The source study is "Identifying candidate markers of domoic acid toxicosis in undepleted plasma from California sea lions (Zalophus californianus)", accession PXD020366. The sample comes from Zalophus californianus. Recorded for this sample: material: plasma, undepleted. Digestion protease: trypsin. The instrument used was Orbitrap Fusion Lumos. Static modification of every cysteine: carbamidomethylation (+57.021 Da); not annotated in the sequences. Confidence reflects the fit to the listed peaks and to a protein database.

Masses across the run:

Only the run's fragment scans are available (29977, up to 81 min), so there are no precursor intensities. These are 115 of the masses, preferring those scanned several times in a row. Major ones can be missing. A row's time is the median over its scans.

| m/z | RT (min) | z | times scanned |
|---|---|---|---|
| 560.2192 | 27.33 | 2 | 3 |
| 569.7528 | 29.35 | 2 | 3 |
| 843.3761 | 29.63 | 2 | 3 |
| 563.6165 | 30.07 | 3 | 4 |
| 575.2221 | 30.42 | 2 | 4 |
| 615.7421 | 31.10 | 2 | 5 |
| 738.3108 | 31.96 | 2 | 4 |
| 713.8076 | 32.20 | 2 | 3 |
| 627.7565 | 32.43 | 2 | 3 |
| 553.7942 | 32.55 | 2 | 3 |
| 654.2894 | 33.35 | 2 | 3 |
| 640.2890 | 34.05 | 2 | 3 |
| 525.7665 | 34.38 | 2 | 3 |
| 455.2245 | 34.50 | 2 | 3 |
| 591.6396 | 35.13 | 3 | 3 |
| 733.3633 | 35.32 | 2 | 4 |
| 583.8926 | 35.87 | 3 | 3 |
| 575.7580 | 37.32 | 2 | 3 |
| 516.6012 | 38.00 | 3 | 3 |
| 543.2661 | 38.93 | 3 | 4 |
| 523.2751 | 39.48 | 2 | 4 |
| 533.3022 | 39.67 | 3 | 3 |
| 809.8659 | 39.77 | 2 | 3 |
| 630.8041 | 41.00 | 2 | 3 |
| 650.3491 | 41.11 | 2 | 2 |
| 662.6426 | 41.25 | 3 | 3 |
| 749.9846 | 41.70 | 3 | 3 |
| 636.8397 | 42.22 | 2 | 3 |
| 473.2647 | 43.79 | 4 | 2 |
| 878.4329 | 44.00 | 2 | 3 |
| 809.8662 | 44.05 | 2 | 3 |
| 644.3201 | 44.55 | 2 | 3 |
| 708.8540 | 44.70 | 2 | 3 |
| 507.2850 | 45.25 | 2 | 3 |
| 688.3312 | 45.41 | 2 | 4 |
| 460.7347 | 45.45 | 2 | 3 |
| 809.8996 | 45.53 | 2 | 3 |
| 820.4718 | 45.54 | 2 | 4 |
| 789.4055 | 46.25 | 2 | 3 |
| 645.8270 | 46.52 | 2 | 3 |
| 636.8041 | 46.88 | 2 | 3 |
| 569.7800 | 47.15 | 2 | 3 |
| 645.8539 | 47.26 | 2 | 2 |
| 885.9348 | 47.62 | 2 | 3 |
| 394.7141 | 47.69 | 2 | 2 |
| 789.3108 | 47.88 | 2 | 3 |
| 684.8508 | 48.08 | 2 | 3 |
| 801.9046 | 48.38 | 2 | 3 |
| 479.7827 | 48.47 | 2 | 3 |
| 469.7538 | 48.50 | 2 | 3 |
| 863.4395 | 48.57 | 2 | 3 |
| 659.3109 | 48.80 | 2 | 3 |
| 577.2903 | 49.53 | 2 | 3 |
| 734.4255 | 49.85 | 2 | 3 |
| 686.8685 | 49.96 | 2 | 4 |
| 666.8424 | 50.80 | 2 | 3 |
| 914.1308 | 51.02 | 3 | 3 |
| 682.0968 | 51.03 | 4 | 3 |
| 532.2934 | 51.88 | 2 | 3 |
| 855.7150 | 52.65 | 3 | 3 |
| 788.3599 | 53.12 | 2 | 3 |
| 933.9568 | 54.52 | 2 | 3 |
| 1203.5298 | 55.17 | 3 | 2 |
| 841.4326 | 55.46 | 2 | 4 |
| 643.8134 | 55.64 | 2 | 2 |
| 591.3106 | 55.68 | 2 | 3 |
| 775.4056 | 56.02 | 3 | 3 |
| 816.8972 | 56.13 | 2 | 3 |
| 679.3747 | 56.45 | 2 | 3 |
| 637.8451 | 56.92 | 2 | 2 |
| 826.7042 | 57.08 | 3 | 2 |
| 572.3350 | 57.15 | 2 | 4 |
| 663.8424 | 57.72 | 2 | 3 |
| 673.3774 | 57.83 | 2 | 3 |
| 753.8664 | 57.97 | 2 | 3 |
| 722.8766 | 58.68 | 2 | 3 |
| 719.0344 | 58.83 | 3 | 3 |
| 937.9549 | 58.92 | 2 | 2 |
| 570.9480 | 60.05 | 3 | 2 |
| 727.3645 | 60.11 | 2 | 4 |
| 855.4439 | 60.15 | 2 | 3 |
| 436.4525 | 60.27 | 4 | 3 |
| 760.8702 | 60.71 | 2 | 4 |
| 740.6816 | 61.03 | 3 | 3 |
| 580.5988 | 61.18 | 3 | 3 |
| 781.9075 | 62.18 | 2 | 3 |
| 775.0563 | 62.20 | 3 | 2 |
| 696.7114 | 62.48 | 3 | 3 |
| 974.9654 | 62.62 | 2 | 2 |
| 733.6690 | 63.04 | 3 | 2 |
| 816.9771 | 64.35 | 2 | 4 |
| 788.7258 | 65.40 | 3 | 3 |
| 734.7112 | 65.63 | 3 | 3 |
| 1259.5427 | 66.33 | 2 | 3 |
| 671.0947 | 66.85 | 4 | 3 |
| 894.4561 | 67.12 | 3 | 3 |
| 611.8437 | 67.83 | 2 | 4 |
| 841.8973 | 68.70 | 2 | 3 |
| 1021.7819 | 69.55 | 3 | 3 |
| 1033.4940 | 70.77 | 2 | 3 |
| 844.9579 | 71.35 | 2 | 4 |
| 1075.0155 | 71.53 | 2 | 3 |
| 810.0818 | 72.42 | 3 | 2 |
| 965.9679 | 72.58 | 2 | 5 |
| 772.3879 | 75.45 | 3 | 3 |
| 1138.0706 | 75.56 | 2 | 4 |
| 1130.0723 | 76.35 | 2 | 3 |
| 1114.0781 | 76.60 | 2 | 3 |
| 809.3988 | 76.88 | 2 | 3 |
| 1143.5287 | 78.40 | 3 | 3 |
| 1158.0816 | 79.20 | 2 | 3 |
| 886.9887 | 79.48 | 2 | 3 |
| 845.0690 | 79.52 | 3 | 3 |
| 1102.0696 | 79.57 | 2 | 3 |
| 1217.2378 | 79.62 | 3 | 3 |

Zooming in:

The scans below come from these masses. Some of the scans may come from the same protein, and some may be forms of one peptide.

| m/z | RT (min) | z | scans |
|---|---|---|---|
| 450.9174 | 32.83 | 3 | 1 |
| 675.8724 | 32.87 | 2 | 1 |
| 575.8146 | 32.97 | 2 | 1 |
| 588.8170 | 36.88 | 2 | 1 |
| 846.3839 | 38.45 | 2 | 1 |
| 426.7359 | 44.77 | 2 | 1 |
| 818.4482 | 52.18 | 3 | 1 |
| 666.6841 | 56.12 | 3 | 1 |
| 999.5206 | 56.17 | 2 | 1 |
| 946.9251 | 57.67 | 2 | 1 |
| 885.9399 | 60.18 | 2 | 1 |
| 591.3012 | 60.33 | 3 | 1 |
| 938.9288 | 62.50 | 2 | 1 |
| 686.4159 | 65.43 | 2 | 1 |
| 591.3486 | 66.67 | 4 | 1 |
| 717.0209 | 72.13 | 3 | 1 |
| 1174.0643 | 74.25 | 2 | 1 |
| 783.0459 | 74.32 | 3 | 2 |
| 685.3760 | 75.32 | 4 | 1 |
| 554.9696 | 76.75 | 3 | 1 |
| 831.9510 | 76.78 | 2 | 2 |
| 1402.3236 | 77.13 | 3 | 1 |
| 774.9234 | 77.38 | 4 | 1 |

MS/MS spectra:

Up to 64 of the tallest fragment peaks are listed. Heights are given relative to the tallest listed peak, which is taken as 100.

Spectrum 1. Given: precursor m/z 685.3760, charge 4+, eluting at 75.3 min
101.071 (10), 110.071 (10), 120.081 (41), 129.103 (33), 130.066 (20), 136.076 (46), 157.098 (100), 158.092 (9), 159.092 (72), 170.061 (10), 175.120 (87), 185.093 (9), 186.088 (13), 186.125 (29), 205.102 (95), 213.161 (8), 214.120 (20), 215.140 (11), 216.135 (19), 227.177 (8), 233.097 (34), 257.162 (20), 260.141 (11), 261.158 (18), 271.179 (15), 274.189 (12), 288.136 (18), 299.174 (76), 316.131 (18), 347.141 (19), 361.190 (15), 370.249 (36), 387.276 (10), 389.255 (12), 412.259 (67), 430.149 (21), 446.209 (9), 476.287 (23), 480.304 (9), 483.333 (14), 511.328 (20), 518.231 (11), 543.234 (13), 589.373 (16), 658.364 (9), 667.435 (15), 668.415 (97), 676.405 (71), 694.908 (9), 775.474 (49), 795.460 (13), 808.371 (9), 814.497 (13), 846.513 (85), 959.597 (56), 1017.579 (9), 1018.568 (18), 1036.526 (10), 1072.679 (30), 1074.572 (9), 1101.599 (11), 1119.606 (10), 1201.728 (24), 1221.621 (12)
Call: TMNVFLKDSITTWEILAVSLSKNK (99%)
Source protein: Complement C3 (C3, A0A6J2C6Z1)
Ions assigned: imm. F = 120.081 | y1-H2O = 129.103 | imm. W = 159.092 | a2 = 205.102 | b2 = 233.097 | y2 = 261.158 | b3 = 347.141 | int(NVF) = 361.190 | y3 = 389.255 | b4 = 446.209 | y4 = 476.287 | y9++ = 480.304 | int(TTWE) = 518.231 | y5 = 589.373 | y6 = 676.405 | y7 = 775.474 | y14++ = 795.460 | y8 = 846.513 | y9 = 959.597 | b9 = 1036.526 | y10 = 1072.679 | y11 = 1201.728

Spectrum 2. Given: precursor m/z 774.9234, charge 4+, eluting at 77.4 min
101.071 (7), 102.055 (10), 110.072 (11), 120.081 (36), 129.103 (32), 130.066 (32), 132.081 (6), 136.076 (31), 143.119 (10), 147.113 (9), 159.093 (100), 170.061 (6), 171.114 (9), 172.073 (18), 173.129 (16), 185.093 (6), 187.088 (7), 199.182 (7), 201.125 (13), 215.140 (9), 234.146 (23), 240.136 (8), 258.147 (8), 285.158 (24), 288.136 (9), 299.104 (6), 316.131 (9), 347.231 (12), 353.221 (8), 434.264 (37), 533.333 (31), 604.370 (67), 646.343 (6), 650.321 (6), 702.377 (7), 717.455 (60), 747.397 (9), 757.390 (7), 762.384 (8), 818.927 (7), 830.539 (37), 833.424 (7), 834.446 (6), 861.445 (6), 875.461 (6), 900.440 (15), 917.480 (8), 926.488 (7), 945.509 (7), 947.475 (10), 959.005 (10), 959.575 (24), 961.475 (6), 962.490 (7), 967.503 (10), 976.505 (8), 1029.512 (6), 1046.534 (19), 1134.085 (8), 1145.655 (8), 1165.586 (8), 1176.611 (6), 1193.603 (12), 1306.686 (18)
Call: NGISTKTMNVFLKDSITTWEILAVSLSK (99%)
Source protein: Complement C3 (C3, A0A6J2C6Z1)
Ions assigned: imm. E = 102.055 | imm. F = 120.081 | y1-H2O = 129.103 | int(GI-CO) = 143.119 | y1 = 147.113 | imm. W = 159.093 | int(GI) = 171.114 | b2 = 172.073 | int(IS-CO) = 173.129 | int(IS) = 201.125 | int(IT) = 215.140 | y2 = 234.146 | int(GIS-H2O) = 240.136 | int(GIS) = 258.147 | b3 = 285.158 | int(TW) = 288.136 | int(WE) = 316.131 | y3 = 347.231 | y4 = 434.264 | y5 = 533.333 | y6 = 604.370 | b7 = 702.377 | y7 = 717.455 | b15++ = 818.927 | y8 = 830.539 | b8 = 833.424 | b16++ = 875.461 | b25+++ = 917.480 | b9 = 947.475 | y9 = 959.575 | b18-H2O++ = 967.503 | b18++ = 976.505 | b10-NH3 = 1029.512 | b10 = 1046.534 | b20++ = 1134.085 | y10 = 1145.655 | b11 = 1193.603 | b12 = 1306.686

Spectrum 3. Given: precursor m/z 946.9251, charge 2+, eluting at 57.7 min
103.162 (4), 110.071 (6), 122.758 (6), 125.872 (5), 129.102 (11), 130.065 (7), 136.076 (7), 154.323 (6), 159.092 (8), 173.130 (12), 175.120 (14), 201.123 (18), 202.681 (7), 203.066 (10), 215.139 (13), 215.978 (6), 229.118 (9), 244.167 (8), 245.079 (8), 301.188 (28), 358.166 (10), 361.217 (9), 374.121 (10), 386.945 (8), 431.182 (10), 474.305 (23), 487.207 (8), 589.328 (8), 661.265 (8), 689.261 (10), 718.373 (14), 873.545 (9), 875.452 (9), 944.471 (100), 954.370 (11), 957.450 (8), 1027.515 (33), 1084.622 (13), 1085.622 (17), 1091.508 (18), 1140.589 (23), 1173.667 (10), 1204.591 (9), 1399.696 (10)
Call: SDLDEEIM[Oxidation]PEEDIVSR (99%)
Source protein: Complement C3 (C3, A0A6J2C6Z1)
Ions assigned: y1 = 175.120 | b2 = 203.066 | y3 = 361.217 | int(DEE) = 374.121 | b4 = 431.182 | y4 = 474.305 | int(LDEE) = 487.207 | y5 = 589.328 | a6 = 661.265 | b6 = 689.261 | y6 = 718.373 | y8 = 944.471 | y9-CH4SO = 1027.515 | y9 = 1091.508 | y10-CH4SO = 1140.589 | y10 = 1204.591

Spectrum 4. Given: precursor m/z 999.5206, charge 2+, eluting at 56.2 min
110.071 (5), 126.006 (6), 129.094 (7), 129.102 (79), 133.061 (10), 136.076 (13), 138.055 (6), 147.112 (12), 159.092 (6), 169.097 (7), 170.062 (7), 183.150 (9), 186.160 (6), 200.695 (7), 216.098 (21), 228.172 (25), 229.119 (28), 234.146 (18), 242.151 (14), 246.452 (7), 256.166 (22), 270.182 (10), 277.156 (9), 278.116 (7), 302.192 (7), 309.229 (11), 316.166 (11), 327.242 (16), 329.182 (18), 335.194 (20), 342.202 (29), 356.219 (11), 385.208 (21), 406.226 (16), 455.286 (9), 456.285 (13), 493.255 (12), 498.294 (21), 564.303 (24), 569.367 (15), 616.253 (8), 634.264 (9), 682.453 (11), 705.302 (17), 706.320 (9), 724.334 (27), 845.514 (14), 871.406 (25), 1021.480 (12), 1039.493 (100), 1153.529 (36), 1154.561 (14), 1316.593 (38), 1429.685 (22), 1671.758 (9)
Call: VKVELLYNPAFCSAATSK (99%)
Source protein: Complement C3 (C3, A0A6J2C6Z1)
Ions assigned: y1-H2O = 129.102 | imm. Y = 136.076 | y1 = 147.112 | int(PA) = 169.097 | b2 = 228.172 | int(VE) = 229.119 | y2 = 234.146 | int(LY) = 277.156 | int(YN) = 278.116 | b3-H2O = 309.229 | int(PAF) = 316.166 | b3 = 327.242 | y3 = 335.194 | int(VEL) = 342.202 | int(ELL) = 356.219 | y4 = 406.226 | int(VELL) = 455.286 | b4 = 456.285 | y6 = 564.303 | b5 = 569.367 | int(PAFCSA) = 634.264 | b6 = 682.453 | y7-H2O = 706.320 | y7 = 724.334 | b7 = 845.514 | y8 = 871.406 | y10-H2O = 1021.480 | y10 = 1039.493 | y11 = 1153.529 | y12 = 1316.593 | y13 = 1429.685

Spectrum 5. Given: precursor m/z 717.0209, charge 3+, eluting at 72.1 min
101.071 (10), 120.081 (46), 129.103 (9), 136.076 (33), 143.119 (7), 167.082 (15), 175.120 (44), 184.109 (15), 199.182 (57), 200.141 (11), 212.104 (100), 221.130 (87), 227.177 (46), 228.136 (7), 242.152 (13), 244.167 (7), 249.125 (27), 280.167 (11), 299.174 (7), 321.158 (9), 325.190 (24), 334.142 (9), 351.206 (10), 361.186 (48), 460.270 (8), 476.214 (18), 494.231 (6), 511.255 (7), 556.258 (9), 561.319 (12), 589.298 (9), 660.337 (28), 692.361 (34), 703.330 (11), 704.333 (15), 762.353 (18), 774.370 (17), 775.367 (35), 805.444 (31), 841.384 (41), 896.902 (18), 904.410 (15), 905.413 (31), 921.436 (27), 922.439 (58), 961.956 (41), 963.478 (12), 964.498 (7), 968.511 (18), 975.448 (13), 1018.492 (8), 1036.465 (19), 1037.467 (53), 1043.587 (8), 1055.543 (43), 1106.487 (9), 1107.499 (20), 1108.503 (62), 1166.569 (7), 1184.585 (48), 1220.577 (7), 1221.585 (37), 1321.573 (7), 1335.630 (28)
Call: unknown

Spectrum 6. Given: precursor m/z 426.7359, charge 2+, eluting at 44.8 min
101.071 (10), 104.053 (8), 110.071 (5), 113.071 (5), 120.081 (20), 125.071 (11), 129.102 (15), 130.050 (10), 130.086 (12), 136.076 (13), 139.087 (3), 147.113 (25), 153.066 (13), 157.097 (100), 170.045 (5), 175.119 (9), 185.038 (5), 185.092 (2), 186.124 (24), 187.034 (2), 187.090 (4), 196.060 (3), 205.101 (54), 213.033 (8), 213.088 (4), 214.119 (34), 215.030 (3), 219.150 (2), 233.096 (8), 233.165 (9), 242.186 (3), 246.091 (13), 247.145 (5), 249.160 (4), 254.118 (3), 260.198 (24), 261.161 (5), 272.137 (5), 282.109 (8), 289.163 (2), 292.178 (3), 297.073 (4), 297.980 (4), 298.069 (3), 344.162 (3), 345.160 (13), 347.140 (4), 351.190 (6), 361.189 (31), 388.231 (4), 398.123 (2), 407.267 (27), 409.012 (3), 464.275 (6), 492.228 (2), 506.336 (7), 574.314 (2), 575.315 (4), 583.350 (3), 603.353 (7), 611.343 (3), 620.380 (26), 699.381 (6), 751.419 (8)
Call: TMNVFLK (99%)
Source protein: Complement C3 (C3, A0A6J2C6Z1)
Ions assigned: imm. M = 104.053 | imm. F = 120.081 | y1-H2O = 129.102 | y1-NH3 = 130.086 | y1 = 147.113 | a2 = 205.101 | b2 = 233.096 | y2-H2O = 242.186 | y2 = 260.198 | int(MNV) = 345.160 | b3 = 347.140 | int(NVF) = 361.189 | y3 = 407.267 | int(MNVF) = 492.228 | y4 = 506.336 | y5-NH3 = 603.353 | y5 = 620.380 | y6 = 751.419

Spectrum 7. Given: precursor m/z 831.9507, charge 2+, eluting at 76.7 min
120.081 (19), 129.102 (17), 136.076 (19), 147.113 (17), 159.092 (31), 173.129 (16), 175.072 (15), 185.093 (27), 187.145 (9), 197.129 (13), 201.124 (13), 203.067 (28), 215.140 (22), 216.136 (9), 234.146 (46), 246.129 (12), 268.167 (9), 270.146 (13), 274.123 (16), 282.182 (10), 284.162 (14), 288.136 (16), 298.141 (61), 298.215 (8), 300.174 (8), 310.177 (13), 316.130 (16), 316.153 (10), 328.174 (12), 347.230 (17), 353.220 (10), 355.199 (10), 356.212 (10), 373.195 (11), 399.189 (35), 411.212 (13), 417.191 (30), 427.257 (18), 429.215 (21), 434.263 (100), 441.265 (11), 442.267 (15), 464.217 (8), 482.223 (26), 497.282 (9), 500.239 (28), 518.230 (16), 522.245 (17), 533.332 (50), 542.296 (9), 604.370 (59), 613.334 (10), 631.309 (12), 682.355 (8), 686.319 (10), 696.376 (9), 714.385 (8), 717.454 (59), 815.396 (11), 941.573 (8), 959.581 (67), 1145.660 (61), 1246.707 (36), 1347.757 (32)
Against scan 2, this peptide measures about 1433.78 Da lighter. The peaks in common include scan 2's y2, y3, y4, y5, y6, y7, y9 and y10.
Call: DSITTWEILAVSLSK (99%)
Source protein: Complement C3 (C3, A0A6J2C6Z1)
Ions assigned: y1-H2O = 129.102 | y1 = 147.113 | imm. W = 159.092 | int(SI-CO) = 173.129 | a2 = 175.072 | int(IT-CO) = 187.145 | int(IT-H2O) = 197.129 | int(SI) = 201.124 | b2 = 203.067 | int(IT) = 215.140 | y2-H2O = 216.136 | y2 = 234.146 | int(TW) = 288.136 | b3-H2O = 298.141 | int(ILA) = 298.215 | int(WE) = 316.130 | b3 = 316.153 | y3 = 347.230 | b4-H2O = 399.189 | int(EILA) = 427.257 | int(WEI) = 429.215 | y4 = 434.263 | b5-H2O = 500.239 | int(TTWE) = 518.230 | y5 = 533.332 | int(WEIL) = 542.296 | y6 = 604.370 | b6-H2O = 686.319 | y7 = 717.454 | y9-H2O = 941.573 | y9 = 959.581 | y10 = 1145.660 | y11 = 1246.707 | y12 = 1347.757

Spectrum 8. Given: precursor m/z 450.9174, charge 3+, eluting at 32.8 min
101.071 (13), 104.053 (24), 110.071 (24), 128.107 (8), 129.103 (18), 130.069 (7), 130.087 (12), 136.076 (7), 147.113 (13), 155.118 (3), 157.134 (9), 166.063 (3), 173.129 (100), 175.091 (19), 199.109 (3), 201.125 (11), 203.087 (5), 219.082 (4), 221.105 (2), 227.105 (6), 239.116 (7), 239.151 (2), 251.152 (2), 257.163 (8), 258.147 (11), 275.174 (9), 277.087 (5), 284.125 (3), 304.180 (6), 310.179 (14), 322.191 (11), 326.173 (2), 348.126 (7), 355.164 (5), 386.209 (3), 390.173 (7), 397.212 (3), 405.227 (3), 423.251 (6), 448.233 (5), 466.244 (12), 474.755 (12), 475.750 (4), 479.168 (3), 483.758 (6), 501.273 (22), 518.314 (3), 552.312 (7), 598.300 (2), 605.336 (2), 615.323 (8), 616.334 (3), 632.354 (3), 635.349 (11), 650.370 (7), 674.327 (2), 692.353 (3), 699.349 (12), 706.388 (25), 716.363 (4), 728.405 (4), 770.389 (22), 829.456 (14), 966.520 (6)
Call: TVAIHTLNPEQK (99%)
Source protein: Complement C3 (C3, A0A6J2C6Z1)
Ions assigned: imm. Q = 101.071 | imm. H = 110.071 | y1-H2O = 129.103 | y1-NH3 = 130.087 | y1 = 147.113 | a2 = 173.129 | int(PE-CO) = 199.109 | b2 = 201.125 | int(HT-H2O) = 221.105 | int(PE) = 227.105 | int(HT) = 239.116 | int(IH) = 251.152 | y2-H2O = 257.163 | y2-NH3 = 258.147 | y2 = 275.174 | int(AIH) = 322.191 | int(PEQ) = 355.164 | y3-H2O = 386.209 | int(HTLN) = 466.244 | y8-H2O++ = 474.755 | y8++ = 483.758 | y4 = 501.273 | y5-NH3 = 598.300 | b6-H2O = 605.336 | y5 = 615.323 | y6 = 728.405 | y7 = 829.456 | y8 = 966.520

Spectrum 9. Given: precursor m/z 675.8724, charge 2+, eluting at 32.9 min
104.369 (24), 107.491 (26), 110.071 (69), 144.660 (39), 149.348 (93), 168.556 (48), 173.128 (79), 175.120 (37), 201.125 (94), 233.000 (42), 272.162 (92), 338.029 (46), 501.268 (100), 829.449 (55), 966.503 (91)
Same neutral mass as scan 8, at another charge and at about the same time. Recurring here: that scan's b2, y4, y7 and y8.
Call: TVAIHTLNPEQK (90%)
Source protein: Complement C3 (C3, A0A6J2C6Z1)
Ions assigned: imm. H = 110.071 | a2 = 173.128 | b2 = 201.125 | b3 = 272.162 | y4 = 501.268 | y7 = 829.449 | y8 = 966.503

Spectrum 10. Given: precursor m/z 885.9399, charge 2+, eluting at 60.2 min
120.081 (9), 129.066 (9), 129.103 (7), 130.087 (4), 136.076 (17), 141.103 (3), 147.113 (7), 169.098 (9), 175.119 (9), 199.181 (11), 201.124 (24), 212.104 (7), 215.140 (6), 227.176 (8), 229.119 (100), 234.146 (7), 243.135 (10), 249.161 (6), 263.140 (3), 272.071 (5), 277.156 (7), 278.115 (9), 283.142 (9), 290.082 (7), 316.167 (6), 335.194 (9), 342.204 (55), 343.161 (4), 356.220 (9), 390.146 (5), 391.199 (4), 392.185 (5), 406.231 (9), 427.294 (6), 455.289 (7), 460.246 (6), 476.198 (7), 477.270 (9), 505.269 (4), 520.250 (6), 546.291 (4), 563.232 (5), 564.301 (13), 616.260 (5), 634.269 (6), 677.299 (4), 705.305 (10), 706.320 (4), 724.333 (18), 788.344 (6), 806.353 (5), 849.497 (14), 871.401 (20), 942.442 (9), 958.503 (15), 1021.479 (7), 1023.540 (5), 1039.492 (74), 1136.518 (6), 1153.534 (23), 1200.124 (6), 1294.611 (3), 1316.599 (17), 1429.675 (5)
Against scan 4, the neutral mass is about 227.16 Da lighter. The peaks in common include scan 4's y4, y6, y7, y8, y10, y11, y12 and y13. Moved by the same mass: that scan's b4 to 229.119 (b2 here), b5 to 342.204 (b3 here), b6 to 455.289 (b4 here).
Call: VELLYNPAFCSAATSK (99%)
Source protein: Complement C3 (C3, A0A6J2C6Z1)
Ions assigned: imm. F = 120.081 | y1-H2O = 129.103 | y1-NH3 = 130.087 | imm. Y = 136.076 | int(PA-CO) = 141.103 | y1 = 147.113 | int(PA) = 169.098 | int(LL-CO) = 199.181 | a2 = 201.124 | int(NP) = 212.104 | int(EL-CO) = 215.140 | int(LL) = 227.176 | b2 = 229.119 | y2 = 234.146 | int(EL) = 243.135 | int(LY-CO) = 249.161 | int(LY) = 277.156 | int(YN) = 278.115 | int(NPA) = 283.142 | int(PAF) = 316.167 | y3 = 335.194 | b3 = 342.204 | int(ELL) = 356.220 | int(CSAA) = 390.146 | int(LYN) = 391.199 | y4 = 406.231 | a4 = 427.294 | b4 = 455.289 | y5-NH3 = 460.246 | int(PAFC) = 476.198 | y5 = 477.270 | y10++ = 520.250 | y6-H2O = 546.291 | int(PAFCS) = 563.232 | y6 = 564.301 | int(PAFCSA) = 634.269 | y7-H2O = 706.320 | y7 = 724.333 | y8 = 871.401 | y9 = 942.442 | y10-H2O = 1021.479 | y10 = 1039.492 | y11-NH3 = 1136.518 | y11 = 1153.534 | b11 = 1294.611 | y12 = 1316.599 | y13 = 1429.675

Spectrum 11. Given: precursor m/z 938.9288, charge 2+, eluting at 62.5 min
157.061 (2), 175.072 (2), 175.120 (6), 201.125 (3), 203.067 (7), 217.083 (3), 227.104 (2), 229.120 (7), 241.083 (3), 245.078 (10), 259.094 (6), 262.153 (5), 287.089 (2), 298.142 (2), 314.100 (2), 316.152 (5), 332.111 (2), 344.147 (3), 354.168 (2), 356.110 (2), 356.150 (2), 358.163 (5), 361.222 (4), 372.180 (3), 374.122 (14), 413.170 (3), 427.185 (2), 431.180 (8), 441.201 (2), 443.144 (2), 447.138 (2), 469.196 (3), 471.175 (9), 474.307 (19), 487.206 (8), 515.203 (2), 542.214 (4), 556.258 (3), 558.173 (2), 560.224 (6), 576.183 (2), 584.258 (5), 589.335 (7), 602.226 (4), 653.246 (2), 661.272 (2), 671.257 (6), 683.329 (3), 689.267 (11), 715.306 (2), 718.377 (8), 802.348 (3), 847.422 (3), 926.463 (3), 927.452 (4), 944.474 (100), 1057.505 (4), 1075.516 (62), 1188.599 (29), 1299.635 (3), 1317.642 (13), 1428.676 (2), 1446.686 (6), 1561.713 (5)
Against scan 3, the neutral mass is about 15.99 Da lighter. Shared peaks include that scan's b4, b6, y1, y3, y4, y5, y6 and y8. Moved by the same mass: scan 3's y9 to 1075.516, y10 to 1188.599.
Call: SDLDEEIMPEEDIVSR (99%)
Source protein: Complement C3 (C3, A0A6J2C6Z1)
Ions assigned: a2 = 175.072 | y1 = 175.120 | int(DL-CO) = 201.125 | b2 = 203.067 | int(DE-CO) = 217.083 | int(PE) = 227.104 | int(DL) = 229.120 | int(EE-H2O) = 241.083 | int(DE) = 245.078 | int(EE) = 259.094 | y2 = 262.153 | b3-H2O = 298.142 | b3 = 316.152 | int(DLD) = 344.147 | int(EEI-H2O) = 354.168 | int(DEE-H2O) = 356.110 | int(PEE) = 356.150 | int(LDE) = 358.163 | y3 = 361.222 | int(EEI) = 372.180 | int(DEE) = 374.122 | b4-H2O = 413.170 | b4 = 431.180 | int(PEED) = 471.175 | y4 = 474.307 | int(LDEE) = 487.206 | b5-H2O = 542.214 | b5 = 560.224 | int(PEEDI) = 584.258 | y5 = 589.335 | a6 = 661.272 | b6-H2O = 671.257 | int(PEEDIV) = 683.329 | b6 = 689.267 | y6 = 718.377 | b7 = 802.348 | y7 = 847.422 | y8-H2O = 926.463 | y8-NH3 = 927.452 | y8 = 944.474 | y9-H2O = 1057.505 | y9 = 1075.516 | y10 = 1188.599 | y11-H2O = 1299.635 | y11 = 1317.642 | y12-H2O = 1428.676 | y12 = 1446.686 | y13 = 1561.713

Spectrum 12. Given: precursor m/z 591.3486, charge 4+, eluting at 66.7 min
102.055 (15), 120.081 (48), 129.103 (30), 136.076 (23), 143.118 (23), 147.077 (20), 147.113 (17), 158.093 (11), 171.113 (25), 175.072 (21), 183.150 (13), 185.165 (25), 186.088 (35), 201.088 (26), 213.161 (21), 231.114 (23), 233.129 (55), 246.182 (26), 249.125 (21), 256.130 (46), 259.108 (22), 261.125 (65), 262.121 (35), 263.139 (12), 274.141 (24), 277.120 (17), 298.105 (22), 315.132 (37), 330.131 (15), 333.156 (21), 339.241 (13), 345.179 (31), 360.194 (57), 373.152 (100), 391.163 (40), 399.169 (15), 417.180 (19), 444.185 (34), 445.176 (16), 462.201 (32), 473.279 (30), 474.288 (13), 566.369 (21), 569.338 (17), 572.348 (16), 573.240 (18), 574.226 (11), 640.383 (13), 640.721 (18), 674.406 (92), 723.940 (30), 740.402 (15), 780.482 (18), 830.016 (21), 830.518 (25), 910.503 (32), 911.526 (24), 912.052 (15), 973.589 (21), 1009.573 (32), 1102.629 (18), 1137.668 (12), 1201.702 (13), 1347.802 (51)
Call: SSVAVPYVIVPLKVGLHEVEVK (99%)
Source protein: Complement C3 (C3, A0A6J2C6Z1)
Ions assigned: imm. E = 102.055 | y1-H2O = 129.103 | imm. Y = 136.076 | a2 = 147.077 | y1 = 147.113 | b2 = 175.072 | y2 = 246.182 | b3-H2O = 256.130 | b3 = 274.141 | int(PLK) = 339.241 | b4 = 345.179 | int(VPY) = 360.194 | int(PYVI) = 473.279 | y10++ = 569.338 | int(PYVIV) = 572.348 | y17+++ = 640.383 | y17+++ iso1 = 640.721 | y12++ = 674.406 | y13++ = 723.940 | y6 = 740.402 | y14++ = 780.482 | y15++ = 830.016 | y15++ iso1 = 830.518 | y8 = 910.503 | y9 = 1009.573 | y10 = 1137.668 | y12 = 1347.802

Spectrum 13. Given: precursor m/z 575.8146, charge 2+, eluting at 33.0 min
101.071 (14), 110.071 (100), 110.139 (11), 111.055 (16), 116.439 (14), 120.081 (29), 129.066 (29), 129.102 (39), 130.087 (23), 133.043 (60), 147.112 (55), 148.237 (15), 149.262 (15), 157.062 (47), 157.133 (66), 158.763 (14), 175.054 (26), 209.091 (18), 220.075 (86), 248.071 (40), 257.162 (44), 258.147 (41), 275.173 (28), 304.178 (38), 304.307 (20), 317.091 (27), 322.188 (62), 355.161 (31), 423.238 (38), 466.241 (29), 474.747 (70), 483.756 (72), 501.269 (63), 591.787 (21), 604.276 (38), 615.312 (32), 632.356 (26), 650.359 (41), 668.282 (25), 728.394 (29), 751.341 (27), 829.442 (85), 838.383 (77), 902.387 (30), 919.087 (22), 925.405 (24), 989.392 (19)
Against scan 8, this peptide measures about 200.12 Da lighter. The peaks in common include scan 8's y1, y2, y4, y5, y6, y7 and y8++.
Call: AIHTLNPEQK (99%)
Source protein: Complement C3 (C3, A0A6J2C6Z1)
Ions assigned: imm. Q = 101.071 | imm. H = 110.071 | y1-H2O = 129.102 | y1-NH3 = 130.087 | y1 = 147.112 | a2 = 157.133 | y2-H2O = 257.162 | y2-NH3 = 258.147 | y2 = 275.173 | b3-H2O = 304.178 | b3 = 322.188 | int(PEQ) = 355.161 | b4 = 423.238 | int(HTLN) = 466.241 | y8-H2O++ = 474.747 | y8++ = 483.756 | y4 = 501.269 | y5 = 615.312 | b6-H2O = 632.356 | b6 = 650.359 | y6 = 728.394 | y7 = 829.442

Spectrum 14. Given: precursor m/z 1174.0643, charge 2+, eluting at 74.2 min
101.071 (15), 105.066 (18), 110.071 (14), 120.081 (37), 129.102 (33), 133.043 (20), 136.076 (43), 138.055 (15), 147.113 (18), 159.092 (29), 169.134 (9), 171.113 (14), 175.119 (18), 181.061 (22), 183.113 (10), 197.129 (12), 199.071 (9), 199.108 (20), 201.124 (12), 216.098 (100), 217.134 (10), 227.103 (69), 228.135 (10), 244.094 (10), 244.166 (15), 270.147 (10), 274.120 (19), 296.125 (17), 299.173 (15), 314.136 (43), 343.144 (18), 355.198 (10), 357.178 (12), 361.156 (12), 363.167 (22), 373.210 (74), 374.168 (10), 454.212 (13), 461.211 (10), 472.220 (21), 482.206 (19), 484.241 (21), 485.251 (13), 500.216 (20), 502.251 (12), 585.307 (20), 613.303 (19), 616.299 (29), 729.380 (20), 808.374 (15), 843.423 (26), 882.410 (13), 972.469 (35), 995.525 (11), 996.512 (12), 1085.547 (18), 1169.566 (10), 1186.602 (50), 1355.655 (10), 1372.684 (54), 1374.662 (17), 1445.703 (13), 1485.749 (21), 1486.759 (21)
Call: SQFPESWLWTIENLNEPEK (99%)
Source protein: Complement C3 (C3, A0A6J2C6Z1)
Ions assigned: imm. Q = 101.071 | imm. F = 120.081 | y1-H2O = 129.102 | y1 = 147.113 | imm. W = 159.092 | b2-NH3 = 199.071 | int(PE-CO) = 199.108 | b2 = 216.098 | int(PE) = 227.103 | int(NL) = 228.135 | int(EN) = 244.094 | int(SW) = 274.120 | int(PES-H2O) = 296.125 | int(PES) = 314.136 | y3-H2O = 355.198 | int(IEN) = 357.178 | b3 = 363.167 | y3 = 373.210 | y4-H2O = 484.241 | int(PESW) = 500.216 | y4 = 502.251 | int(PESWL) = 613.303 | y5 = 616.299 | y6 = 729.380 | y7 = 843.423 | y8 = 972.469 | y9 = 1085.547 | y10-NH3 = 1169.566 | y10 = 1186.602 | y11-NH3 = 1355.655 | y11 = 1372.684 | y12 = 1485.749 | y12 iso1 = 1486.759

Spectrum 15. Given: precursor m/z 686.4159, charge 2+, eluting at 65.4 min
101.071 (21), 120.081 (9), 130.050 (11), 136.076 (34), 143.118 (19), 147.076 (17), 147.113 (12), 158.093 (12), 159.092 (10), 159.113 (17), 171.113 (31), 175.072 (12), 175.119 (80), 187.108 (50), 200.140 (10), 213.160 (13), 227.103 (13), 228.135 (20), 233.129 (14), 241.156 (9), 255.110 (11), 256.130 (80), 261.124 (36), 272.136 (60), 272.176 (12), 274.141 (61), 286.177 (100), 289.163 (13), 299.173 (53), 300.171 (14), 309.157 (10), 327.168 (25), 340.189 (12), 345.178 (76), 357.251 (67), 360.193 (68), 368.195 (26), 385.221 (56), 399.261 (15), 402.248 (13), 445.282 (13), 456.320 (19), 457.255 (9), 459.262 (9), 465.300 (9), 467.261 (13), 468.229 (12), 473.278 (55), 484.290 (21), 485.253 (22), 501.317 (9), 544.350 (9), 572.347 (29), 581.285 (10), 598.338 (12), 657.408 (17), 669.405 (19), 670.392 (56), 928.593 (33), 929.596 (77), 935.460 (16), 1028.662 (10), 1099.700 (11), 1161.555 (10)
Relative to scan 12, this peptide measures about 990.55 Da lighter. The peaks in common include scan 12's b2, b3, b4 and y1. Moved by the same mass: scan 12's y12 to 357.251 (y3 here).
Call: SSVAVPYVIVPLK (99%)
Source protein: Complement C3 (C3, A0A6J2C6Z1)
Ions assigned: imm. Y = 136.076 | a2 = 147.076 | y1 = 147.113 | b2 = 175.072 | b3-H2O = 256.130 | b3 = 274.141 | b4-H2O = 327.168 | b4 = 345.178 | y3 = 357.251 | int(VPY) = 360.193 | y4 = 456.320 | int(VPYV) = 459.262 | int(PYVI) = 473.278 | int(PYVIV) = 572.347 | y8 = 928.593

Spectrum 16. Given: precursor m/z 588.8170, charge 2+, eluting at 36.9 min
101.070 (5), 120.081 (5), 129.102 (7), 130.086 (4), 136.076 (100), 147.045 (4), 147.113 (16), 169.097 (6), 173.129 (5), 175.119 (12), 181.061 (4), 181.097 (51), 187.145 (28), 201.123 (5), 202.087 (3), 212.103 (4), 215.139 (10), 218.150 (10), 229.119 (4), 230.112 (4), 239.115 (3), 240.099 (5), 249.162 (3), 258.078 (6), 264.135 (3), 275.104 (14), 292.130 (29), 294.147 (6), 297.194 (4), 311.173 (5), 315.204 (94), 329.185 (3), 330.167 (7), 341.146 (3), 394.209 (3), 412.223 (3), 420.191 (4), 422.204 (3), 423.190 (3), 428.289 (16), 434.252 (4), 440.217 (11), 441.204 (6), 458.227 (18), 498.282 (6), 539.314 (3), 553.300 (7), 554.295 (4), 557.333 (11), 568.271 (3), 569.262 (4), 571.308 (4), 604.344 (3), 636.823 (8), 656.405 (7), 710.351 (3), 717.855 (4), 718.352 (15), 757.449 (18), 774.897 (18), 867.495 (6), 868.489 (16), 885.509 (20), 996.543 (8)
Call: YQQTVEIPAK (99%)
Source protein: Complement C3 (C3, A0A6J2C6Z1)
Ions assigned: imm. Q = 101.070 | y1-H2O = 129.102 | y1-NH3 = 130.086 | imm. Y = 136.076 | y1 = 147.113 | int(PA) = 169.097 | y2-NH3 = 201.123 | int(QT-H2O) = 212.103 | y2 = 218.150 | int(VE) = 229.119 | int(QT) = 230.112 | a2 = 264.135 | b2-NH3 = 275.104 | b2 = 292.130 | y3-H2O = 297.194 | int(QTV-H2O) = 311.173 | y3 = 315.204 | int(QTV) = 329.185 | int(TVE) = 330.167 | b3 = 420.191 | y4 = 428.289 | y8-H2O++ = 434.252 | int(QTVE) = 458.227 | y9-H2O++ = 498.282 | y5 = 557.333 | y6 = 656.405 | y7 = 757.449 | y8-H2O = 867.495 | y8-NH3 = 868.489 | y8 = 885.509 | y9-NH3 = 996.543

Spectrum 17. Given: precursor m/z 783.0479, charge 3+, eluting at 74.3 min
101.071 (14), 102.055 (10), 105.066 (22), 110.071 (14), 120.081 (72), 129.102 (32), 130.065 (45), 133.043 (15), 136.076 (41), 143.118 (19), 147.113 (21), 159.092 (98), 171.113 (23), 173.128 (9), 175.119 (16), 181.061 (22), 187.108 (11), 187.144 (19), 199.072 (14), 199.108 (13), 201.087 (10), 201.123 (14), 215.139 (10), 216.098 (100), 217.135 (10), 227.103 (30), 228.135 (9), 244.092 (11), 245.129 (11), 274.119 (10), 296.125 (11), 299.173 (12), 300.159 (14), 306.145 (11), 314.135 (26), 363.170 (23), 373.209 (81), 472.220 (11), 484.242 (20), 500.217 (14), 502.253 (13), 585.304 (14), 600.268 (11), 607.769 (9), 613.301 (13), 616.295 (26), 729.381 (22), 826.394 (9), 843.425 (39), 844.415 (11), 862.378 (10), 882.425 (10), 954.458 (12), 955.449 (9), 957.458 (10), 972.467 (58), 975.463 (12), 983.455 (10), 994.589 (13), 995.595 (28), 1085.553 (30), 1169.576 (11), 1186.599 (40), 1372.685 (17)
Same neutral mass as scan 14, at another charge and at about the same time. Shared peaks include that scan's y4, y5, y6, y7, y8, y9, y10 and y11.
Call: SQFPESWLWTIENLNEPEK (99%)
Source protein: Complement C3 (C3, A0A6J2C6Z1)
Ions assigned: imm. Q = 101.071 | imm. E = 102.055 | imm. F = 120.081 | y1-H2O = 129.102 | y1 = 147.113 | imm. W = 159.092 | y3++ = 187.108 | int(TI-CO) = 187.144 | b2-NH3 = 199.072 | int(PE-CO) = 199.108 | int(TI) = 215.139 | b2 = 216.098 | int(FP-CO) = 217.135 | int(PE) = 227.103 | int(NL) = 228.135 | int(EN) = 244.092 | int(FP) = 245.129 | int(SW) = 274.119 | int(PES-H2O) = 296.125 | int(PES) = 314.135 | b3 = 363.170 | y3 = 373.209 | y4-H2O = 484.242 | int(PESW) = 500.217 | y4 = 502.253 | int(PESWL) = 613.301 | y5 = 616.295 | y6 = 729.381 | y7-NH3 = 826.394 | y7 = 843.425 | b7 = 862.378 | y8-H2O = 954.458 | y8-NH3 = 955.449 | b8-H2O = 957.458 | y8 = 972.467 | b8 = 975.463 | y9 = 1085.553 | y10-NH3 = 1169.576 | y10 = 1186.599 | y11 = 1372.685

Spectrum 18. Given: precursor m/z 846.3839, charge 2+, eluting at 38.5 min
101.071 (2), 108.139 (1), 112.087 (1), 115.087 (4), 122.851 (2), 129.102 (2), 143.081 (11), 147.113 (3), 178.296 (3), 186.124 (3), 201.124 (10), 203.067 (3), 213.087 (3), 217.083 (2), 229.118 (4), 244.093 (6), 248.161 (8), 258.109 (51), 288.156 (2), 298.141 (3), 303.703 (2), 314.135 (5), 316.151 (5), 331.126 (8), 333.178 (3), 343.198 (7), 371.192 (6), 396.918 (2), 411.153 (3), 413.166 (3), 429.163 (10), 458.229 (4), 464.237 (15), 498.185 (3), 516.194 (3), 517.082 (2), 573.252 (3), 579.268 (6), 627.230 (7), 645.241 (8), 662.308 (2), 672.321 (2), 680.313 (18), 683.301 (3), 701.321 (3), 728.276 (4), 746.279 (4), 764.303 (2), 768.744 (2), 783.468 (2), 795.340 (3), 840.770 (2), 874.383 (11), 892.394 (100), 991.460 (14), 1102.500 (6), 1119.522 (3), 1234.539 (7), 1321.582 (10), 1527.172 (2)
Call: AADLSDQVPDTDSETK (99%)
Source protein: Complement C3 (C3, A0A6J2C6Z1)
Ions assigned: imm. Q = 101.071 | a2 = 115.087 | y1-H2O = 129.102 | b2 = 143.081 | y1 = 147.113 | int(LS) = 201.124 | int(SD) = 203.067 | int(PD) = 213.087 | int(DT) = 217.083 | int(DL) = 229.118 | int(DQ) = 244.093 | y2 = 248.161 | b3 = 258.109 | int(DLS-H2O) = 298.141 | int(PDT) = 314.135 | int(DLS) = 316.151 | int(SDQ) = 331.126 | a4 = 343.198 | b4 = 371.192 | int(PDTD) = 429.163 | b5 = 458.229 | y4 = 464.237 | int(PDTDS) = 516.194 | b6 = 573.252 | y5 = 579.268 | int(PDTDSE) = 645.241 | y6-H2O = 662.308 | y6 = 680.313 | b7-H2O = 683.301 | b7 = 701.321 | y7 = 795.340 | y8-H2O = 874.383 | y8 = 892.394 | y9 = 991.460 | y10-NH3 = 1102.500 | y10 = 1119.522 | y11 = 1234.539 | y12 = 1321.582

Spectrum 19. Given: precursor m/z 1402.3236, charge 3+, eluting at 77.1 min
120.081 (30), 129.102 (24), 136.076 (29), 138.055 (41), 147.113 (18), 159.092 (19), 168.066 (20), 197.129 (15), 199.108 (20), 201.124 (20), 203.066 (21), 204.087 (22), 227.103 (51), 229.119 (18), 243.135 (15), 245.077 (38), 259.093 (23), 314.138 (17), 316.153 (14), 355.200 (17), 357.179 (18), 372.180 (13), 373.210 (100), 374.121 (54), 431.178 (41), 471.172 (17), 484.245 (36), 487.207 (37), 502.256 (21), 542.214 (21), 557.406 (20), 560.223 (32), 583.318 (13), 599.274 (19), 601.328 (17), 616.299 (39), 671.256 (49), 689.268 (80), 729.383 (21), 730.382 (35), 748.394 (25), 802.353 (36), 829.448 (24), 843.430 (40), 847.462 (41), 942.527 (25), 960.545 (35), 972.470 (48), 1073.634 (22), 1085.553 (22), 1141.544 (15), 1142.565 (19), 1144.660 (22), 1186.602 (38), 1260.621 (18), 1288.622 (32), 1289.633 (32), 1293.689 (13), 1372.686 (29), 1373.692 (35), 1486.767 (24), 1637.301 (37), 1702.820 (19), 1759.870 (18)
Relative to scan 17, the neutral mass is about 1857.83 Da heavier. Recurring here: scan 17's y4, y5, y6, y7, y8, y9, y10 and y11.
Call: SDLDEEIMPEEDIVSRSQFPESWLWTIENLNEPEK (90%)
Source protein: Complement C3 (C3, A0A6J2C6Z1)
Ions assigned: imm. F = 120.081 | y1-H2O = 129.102 | y1 = 147.113 | imm. W = 159.092 | int(PE-CO) = 199.108 | int(DL-CO) = 201.124 | b2 = 203.066 | int(PE) = 227.103 | int(DL) = 229.119 | int(EI) = 243.135 | int(DE) = 245.077 | int(EE) = 259.093 | int(PES) = 314.138 | b3 = 316.153 | y3-H2O = 355.200 | int(IEN) = 357.179 | int(EEI) = 372.180 | y3 = 373.210 | int(DEE) = 374.121 | b4 = 431.178 | int(PEED) = 471.172 | y4-H2O = 484.245 | int(LDEE) = 487.207 | y4 = 502.256 | b5-H2O = 542.214 | b5 = 560.223 | y5-NH3 = 599.274 | y5 = 616.299 | b6-H2O = 671.256 | b6 = 689.268 | y6 = 729.383 | b7 = 802.353 | y7 = 843.430 | y8 = 972.470 | y9 = 1085.553 | y10 = 1186.602 | y11 = 1372.686 | y11 iso1 = 1373.692

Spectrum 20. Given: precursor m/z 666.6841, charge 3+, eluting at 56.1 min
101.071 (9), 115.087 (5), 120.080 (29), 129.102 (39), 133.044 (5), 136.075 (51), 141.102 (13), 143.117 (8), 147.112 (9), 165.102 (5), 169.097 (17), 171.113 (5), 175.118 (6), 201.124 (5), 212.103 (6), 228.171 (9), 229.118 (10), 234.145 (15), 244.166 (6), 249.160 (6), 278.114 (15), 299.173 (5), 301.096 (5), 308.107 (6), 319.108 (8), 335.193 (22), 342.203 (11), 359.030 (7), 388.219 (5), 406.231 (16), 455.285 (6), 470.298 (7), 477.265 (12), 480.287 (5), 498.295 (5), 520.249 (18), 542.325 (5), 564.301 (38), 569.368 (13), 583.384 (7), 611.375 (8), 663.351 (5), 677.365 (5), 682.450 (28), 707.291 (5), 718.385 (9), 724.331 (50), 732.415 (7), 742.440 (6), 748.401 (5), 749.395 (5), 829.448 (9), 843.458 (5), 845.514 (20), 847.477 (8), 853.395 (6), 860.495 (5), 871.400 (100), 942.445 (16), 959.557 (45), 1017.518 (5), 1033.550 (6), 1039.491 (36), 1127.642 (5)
The same neutral mass as scan 4, in a different charge state and at about the same time. Recurring here: scan 4's y1, y2, y3, y4, y6, y7, y8 and y10.
Call: VKVELLYNPAFCSAATSK (99%)
Source protein: Complement C3 (C3, A0A6J2C6Z1)
Ions assigned: imm. F = 120.080 | y1-H2O = 129.102 | imm. C(cam) = 133.044 | imm. Y = 136.075 | int(PA-CO) = 141.102 | y1 = 147.112 | int(PA) = 169.097 | int(VE-CO) = 201.124 | int(NP) = 212.103 | b2 = 228.171 | int(VE) = 229.118 | y2 = 234.145 | int(YN) = 278.114 | int(CSA-H2O) = 301.096 | int(FC) = 308.107 | int(CSA) = 319.108 | y3 = 335.193 | int(VEL) = 342.203 | y4-H2O = 388.219 | y4 = 406.231 | int(VELL) = 455.285 | int(KVEL) = 470.298 | y5 = 477.265 | b8++ = 480.287 | y10++ = 520.249 | y6 = 564.301 | b5 = 569.368 | b6 = 682.450 | y7 = 724.331 | b7 = 845.514 | y8-H2O = 853.395 | y8 = 871.400 | y9 = 942.445 | b8 = 959.557 | y10 = 1039.491 | b10 = 1127.642

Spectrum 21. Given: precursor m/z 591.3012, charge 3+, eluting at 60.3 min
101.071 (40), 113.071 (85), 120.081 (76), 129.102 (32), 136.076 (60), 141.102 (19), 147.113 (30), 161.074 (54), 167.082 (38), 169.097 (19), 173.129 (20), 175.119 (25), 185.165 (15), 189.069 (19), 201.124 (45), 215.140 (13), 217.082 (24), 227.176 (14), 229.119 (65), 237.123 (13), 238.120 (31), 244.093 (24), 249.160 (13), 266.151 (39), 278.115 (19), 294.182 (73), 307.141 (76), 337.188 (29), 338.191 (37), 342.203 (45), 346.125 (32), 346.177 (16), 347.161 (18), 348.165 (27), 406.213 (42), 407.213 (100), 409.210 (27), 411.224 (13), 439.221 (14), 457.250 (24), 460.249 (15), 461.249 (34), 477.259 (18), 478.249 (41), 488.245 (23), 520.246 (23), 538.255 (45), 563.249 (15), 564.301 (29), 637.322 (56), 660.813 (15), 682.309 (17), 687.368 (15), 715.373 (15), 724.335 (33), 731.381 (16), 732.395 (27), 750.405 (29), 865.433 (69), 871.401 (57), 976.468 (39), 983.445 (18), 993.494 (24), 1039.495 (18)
Call: VELLYNPAFCSAATSK with an M+1 precursor (90%)
Source protein: Complement C3 (C3, A0A6J2C6Z1)
Ions assigned: imm. F = 120.081 | y1-H2O = 129.102 | imm. Y = 136.076 | y1 = 147.113 | a2 = 201.124 | b2 = 229.119 | b3 = 342.203 | y10++ = 520.246 | y6 = 564.301 | b6-NH3 = 715.373 | y7 = 724.335 | b6 = 732.395 | y8 = 871.401 | y10 = 1039.495

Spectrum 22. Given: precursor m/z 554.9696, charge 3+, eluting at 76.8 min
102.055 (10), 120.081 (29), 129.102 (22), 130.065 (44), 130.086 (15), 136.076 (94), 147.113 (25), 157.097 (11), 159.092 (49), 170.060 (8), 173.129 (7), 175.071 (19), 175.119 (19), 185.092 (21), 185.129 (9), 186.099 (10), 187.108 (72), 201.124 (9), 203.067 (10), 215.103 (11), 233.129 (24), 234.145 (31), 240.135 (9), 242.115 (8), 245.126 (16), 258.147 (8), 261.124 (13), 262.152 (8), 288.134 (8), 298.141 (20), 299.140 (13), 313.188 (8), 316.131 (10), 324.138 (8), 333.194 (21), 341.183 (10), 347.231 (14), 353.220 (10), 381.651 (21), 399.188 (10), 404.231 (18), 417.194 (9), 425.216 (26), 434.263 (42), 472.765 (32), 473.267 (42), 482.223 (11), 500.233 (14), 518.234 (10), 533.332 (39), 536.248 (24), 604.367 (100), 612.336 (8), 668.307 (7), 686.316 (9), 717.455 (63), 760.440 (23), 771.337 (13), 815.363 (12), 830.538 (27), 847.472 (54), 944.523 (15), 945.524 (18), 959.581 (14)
The same neutral mass as scan 7, in a different charge state and at about the same time. The peaks in common include that scan's y1, y2, y3, y4, y5, y6, y7 and y9.
Call: DSITTWEILAVSLSK (99%)
Source protein: Complement C3 (C3, A0A6J2C6Z1)
Ions assigned: imm. E = 102.055 | y1-H2O = 129.102 | y1-NH3 = 130.086 | y1 = 147.113 | imm. W = 159.092 | a2 = 175.071 | b2 = 203.067 | y2 = 234.145 | int(AVS-H2O) = 240.135 | int(AVS) = 258.147 | b3-H2O = 298.141 | y3 = 347.231 | b4-H2O = 399.188 | y4 = 434.263 | b5-H2O = 500.233 | y5 = 533.332 | y6 = 604.367 | b6-H2O = 686.316 | y7 = 717.455 | b7-H2O = 815.363 | y8 = 830.538 | y9 = 959.581

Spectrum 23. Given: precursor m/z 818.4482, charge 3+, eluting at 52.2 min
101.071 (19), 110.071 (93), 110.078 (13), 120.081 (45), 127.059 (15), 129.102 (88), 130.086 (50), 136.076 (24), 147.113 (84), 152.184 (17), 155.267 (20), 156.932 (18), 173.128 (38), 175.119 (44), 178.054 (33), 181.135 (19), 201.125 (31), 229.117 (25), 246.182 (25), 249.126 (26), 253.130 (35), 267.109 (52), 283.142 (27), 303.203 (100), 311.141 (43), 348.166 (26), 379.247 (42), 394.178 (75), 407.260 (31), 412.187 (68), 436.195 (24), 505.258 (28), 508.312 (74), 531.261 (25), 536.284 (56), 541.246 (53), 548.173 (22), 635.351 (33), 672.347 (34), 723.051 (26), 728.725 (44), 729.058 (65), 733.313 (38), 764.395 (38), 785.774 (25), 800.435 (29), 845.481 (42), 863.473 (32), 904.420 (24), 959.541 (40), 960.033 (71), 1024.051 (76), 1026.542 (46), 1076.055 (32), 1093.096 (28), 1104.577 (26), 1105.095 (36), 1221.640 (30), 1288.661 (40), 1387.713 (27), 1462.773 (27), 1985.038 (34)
Call: VGLHEVEVKAAVYRHFISDGVK (99%)
Source protein: Complement C3 (C3, A0A6J2C6Z1)
Ions assigned: imm. H = 110.071 | imm. F = 120.081 | a2 = 129.102 | y1-NH3 = 130.086 | imm. Y = 136.076 | y1 = 147.113 | int(IS-CO) = 173.128 | int(IS) = 201.125 | int(EV) = 229.117 | y2 = 246.182 | y5++ = 253.130 | int(HE) = 267.109 | y3 = 303.203 | y5 = 505.258 | b5 = 536.284 | b6 = 635.351 | y19+++ = 728.725 | y19+++ iso1 = 729.058 | b7 = 764.395 | y15++ = 845.481 | b8 = 863.473 | y17++ = 959.541 | y18++ = 1024.051 | b19++ = 1076.055 | b20++ = 1104.577 | y10 = 1221.640 | y13 = 1462.773

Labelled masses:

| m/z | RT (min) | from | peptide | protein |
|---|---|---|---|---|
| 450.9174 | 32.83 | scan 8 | TVAIHTLNPEQK | Complement C3 (A0A6J2C6Z1) |
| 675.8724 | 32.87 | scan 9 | TVAIHTLNPEQK | Complement C3 (A0A6J2C6Z1) |
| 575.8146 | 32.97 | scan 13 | AIHTLNPEQK | Complement C3 (A0A6J2C6Z1) |
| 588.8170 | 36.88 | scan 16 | YQQTVEIPAK | Complement C3 (A0A6J2C6Z1) |
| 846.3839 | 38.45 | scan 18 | AADLSDQVPDTDSETK | Complement C3 (A0A6J2C6Z1) |
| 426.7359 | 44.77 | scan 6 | TMNVFLK | Complement C3 (A0A6J2C6Z1) |
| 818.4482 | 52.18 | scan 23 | VGLHEVEVKAAVYRHFISDGVK | Complement C3 (A0A6J2C6Z1) |
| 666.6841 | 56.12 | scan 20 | VKVELLYNPAFCSAATSK | Complement C3 (A0A6J2C6Z1) |
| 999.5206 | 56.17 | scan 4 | VKVELLYNPAFCSAATSK | Complement C3 (A0A6J2C6Z1) |
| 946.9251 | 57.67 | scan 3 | SDLDEEIM[Oxidation]PEEDIVSR | Complement C3 (A0A6J2C6Z1) |
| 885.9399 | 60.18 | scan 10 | VELLYNPAFCSAATSK | Complement C3 (A0A6J2C6Z1) |
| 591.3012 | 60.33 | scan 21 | VELLYNPAFCSAATSK with an M+1 precursor | Complement C3 (A0A6J2C6Z1) |
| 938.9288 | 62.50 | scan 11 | SDLDEEIMPEEDIVSR | Complement C3 (A0A6J2C6Z1) |
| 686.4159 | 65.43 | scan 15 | SSVAVPYVIVPLK | Complement C3 (A0A6J2C6Z1) |
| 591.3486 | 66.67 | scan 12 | SSVAVPYVIVPLKVGLHEVEVK | Complement C3 (A0A6J2C6Z1) |
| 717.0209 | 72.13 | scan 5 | unassigned | - |
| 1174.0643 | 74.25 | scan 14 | SQFPESWLWTIENLNEPEK | Complement C3 (A0A6J2C6Z1) |
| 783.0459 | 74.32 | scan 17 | SQFPESWLWTIENLNEPEK | Complement C3 (A0A6J2C6Z1) |
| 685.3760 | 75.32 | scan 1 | TMNVFLKDSITTWEILAVSLSKNK | Complement C3 (A0A6J2C6Z1) |
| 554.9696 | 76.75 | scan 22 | DSITTWEILAVSLSK | Complement C3 (A0A6J2C6Z1) |
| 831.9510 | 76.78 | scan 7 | DSITTWEILAVSLSK | Complement C3 (A0A6J2C6Z1) |
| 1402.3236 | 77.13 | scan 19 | SDLDEEIMPEEDIVSRSQFPESWLWTIENLNEPEK | Complement C3 (A0A6J2C6Z1) |
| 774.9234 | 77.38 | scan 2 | NGISTKTMNVFLKDSITTWEILAVSLSK | Complement C3 (A0A6J2C6Z1) |

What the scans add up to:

- Scans 1, 2, 3, 4, 6, 7, 8, 9, 10, 11, 12, 13, 14, 15, 16, 17, 18, 19, 20, 21, 22 and 23: 16 peptides of Complement C3 (C3, A0A6J2C6Z1). These scans cover residues 748-812, 861-878, 881-925, 940-951 and 963-978 of its 1661 residues.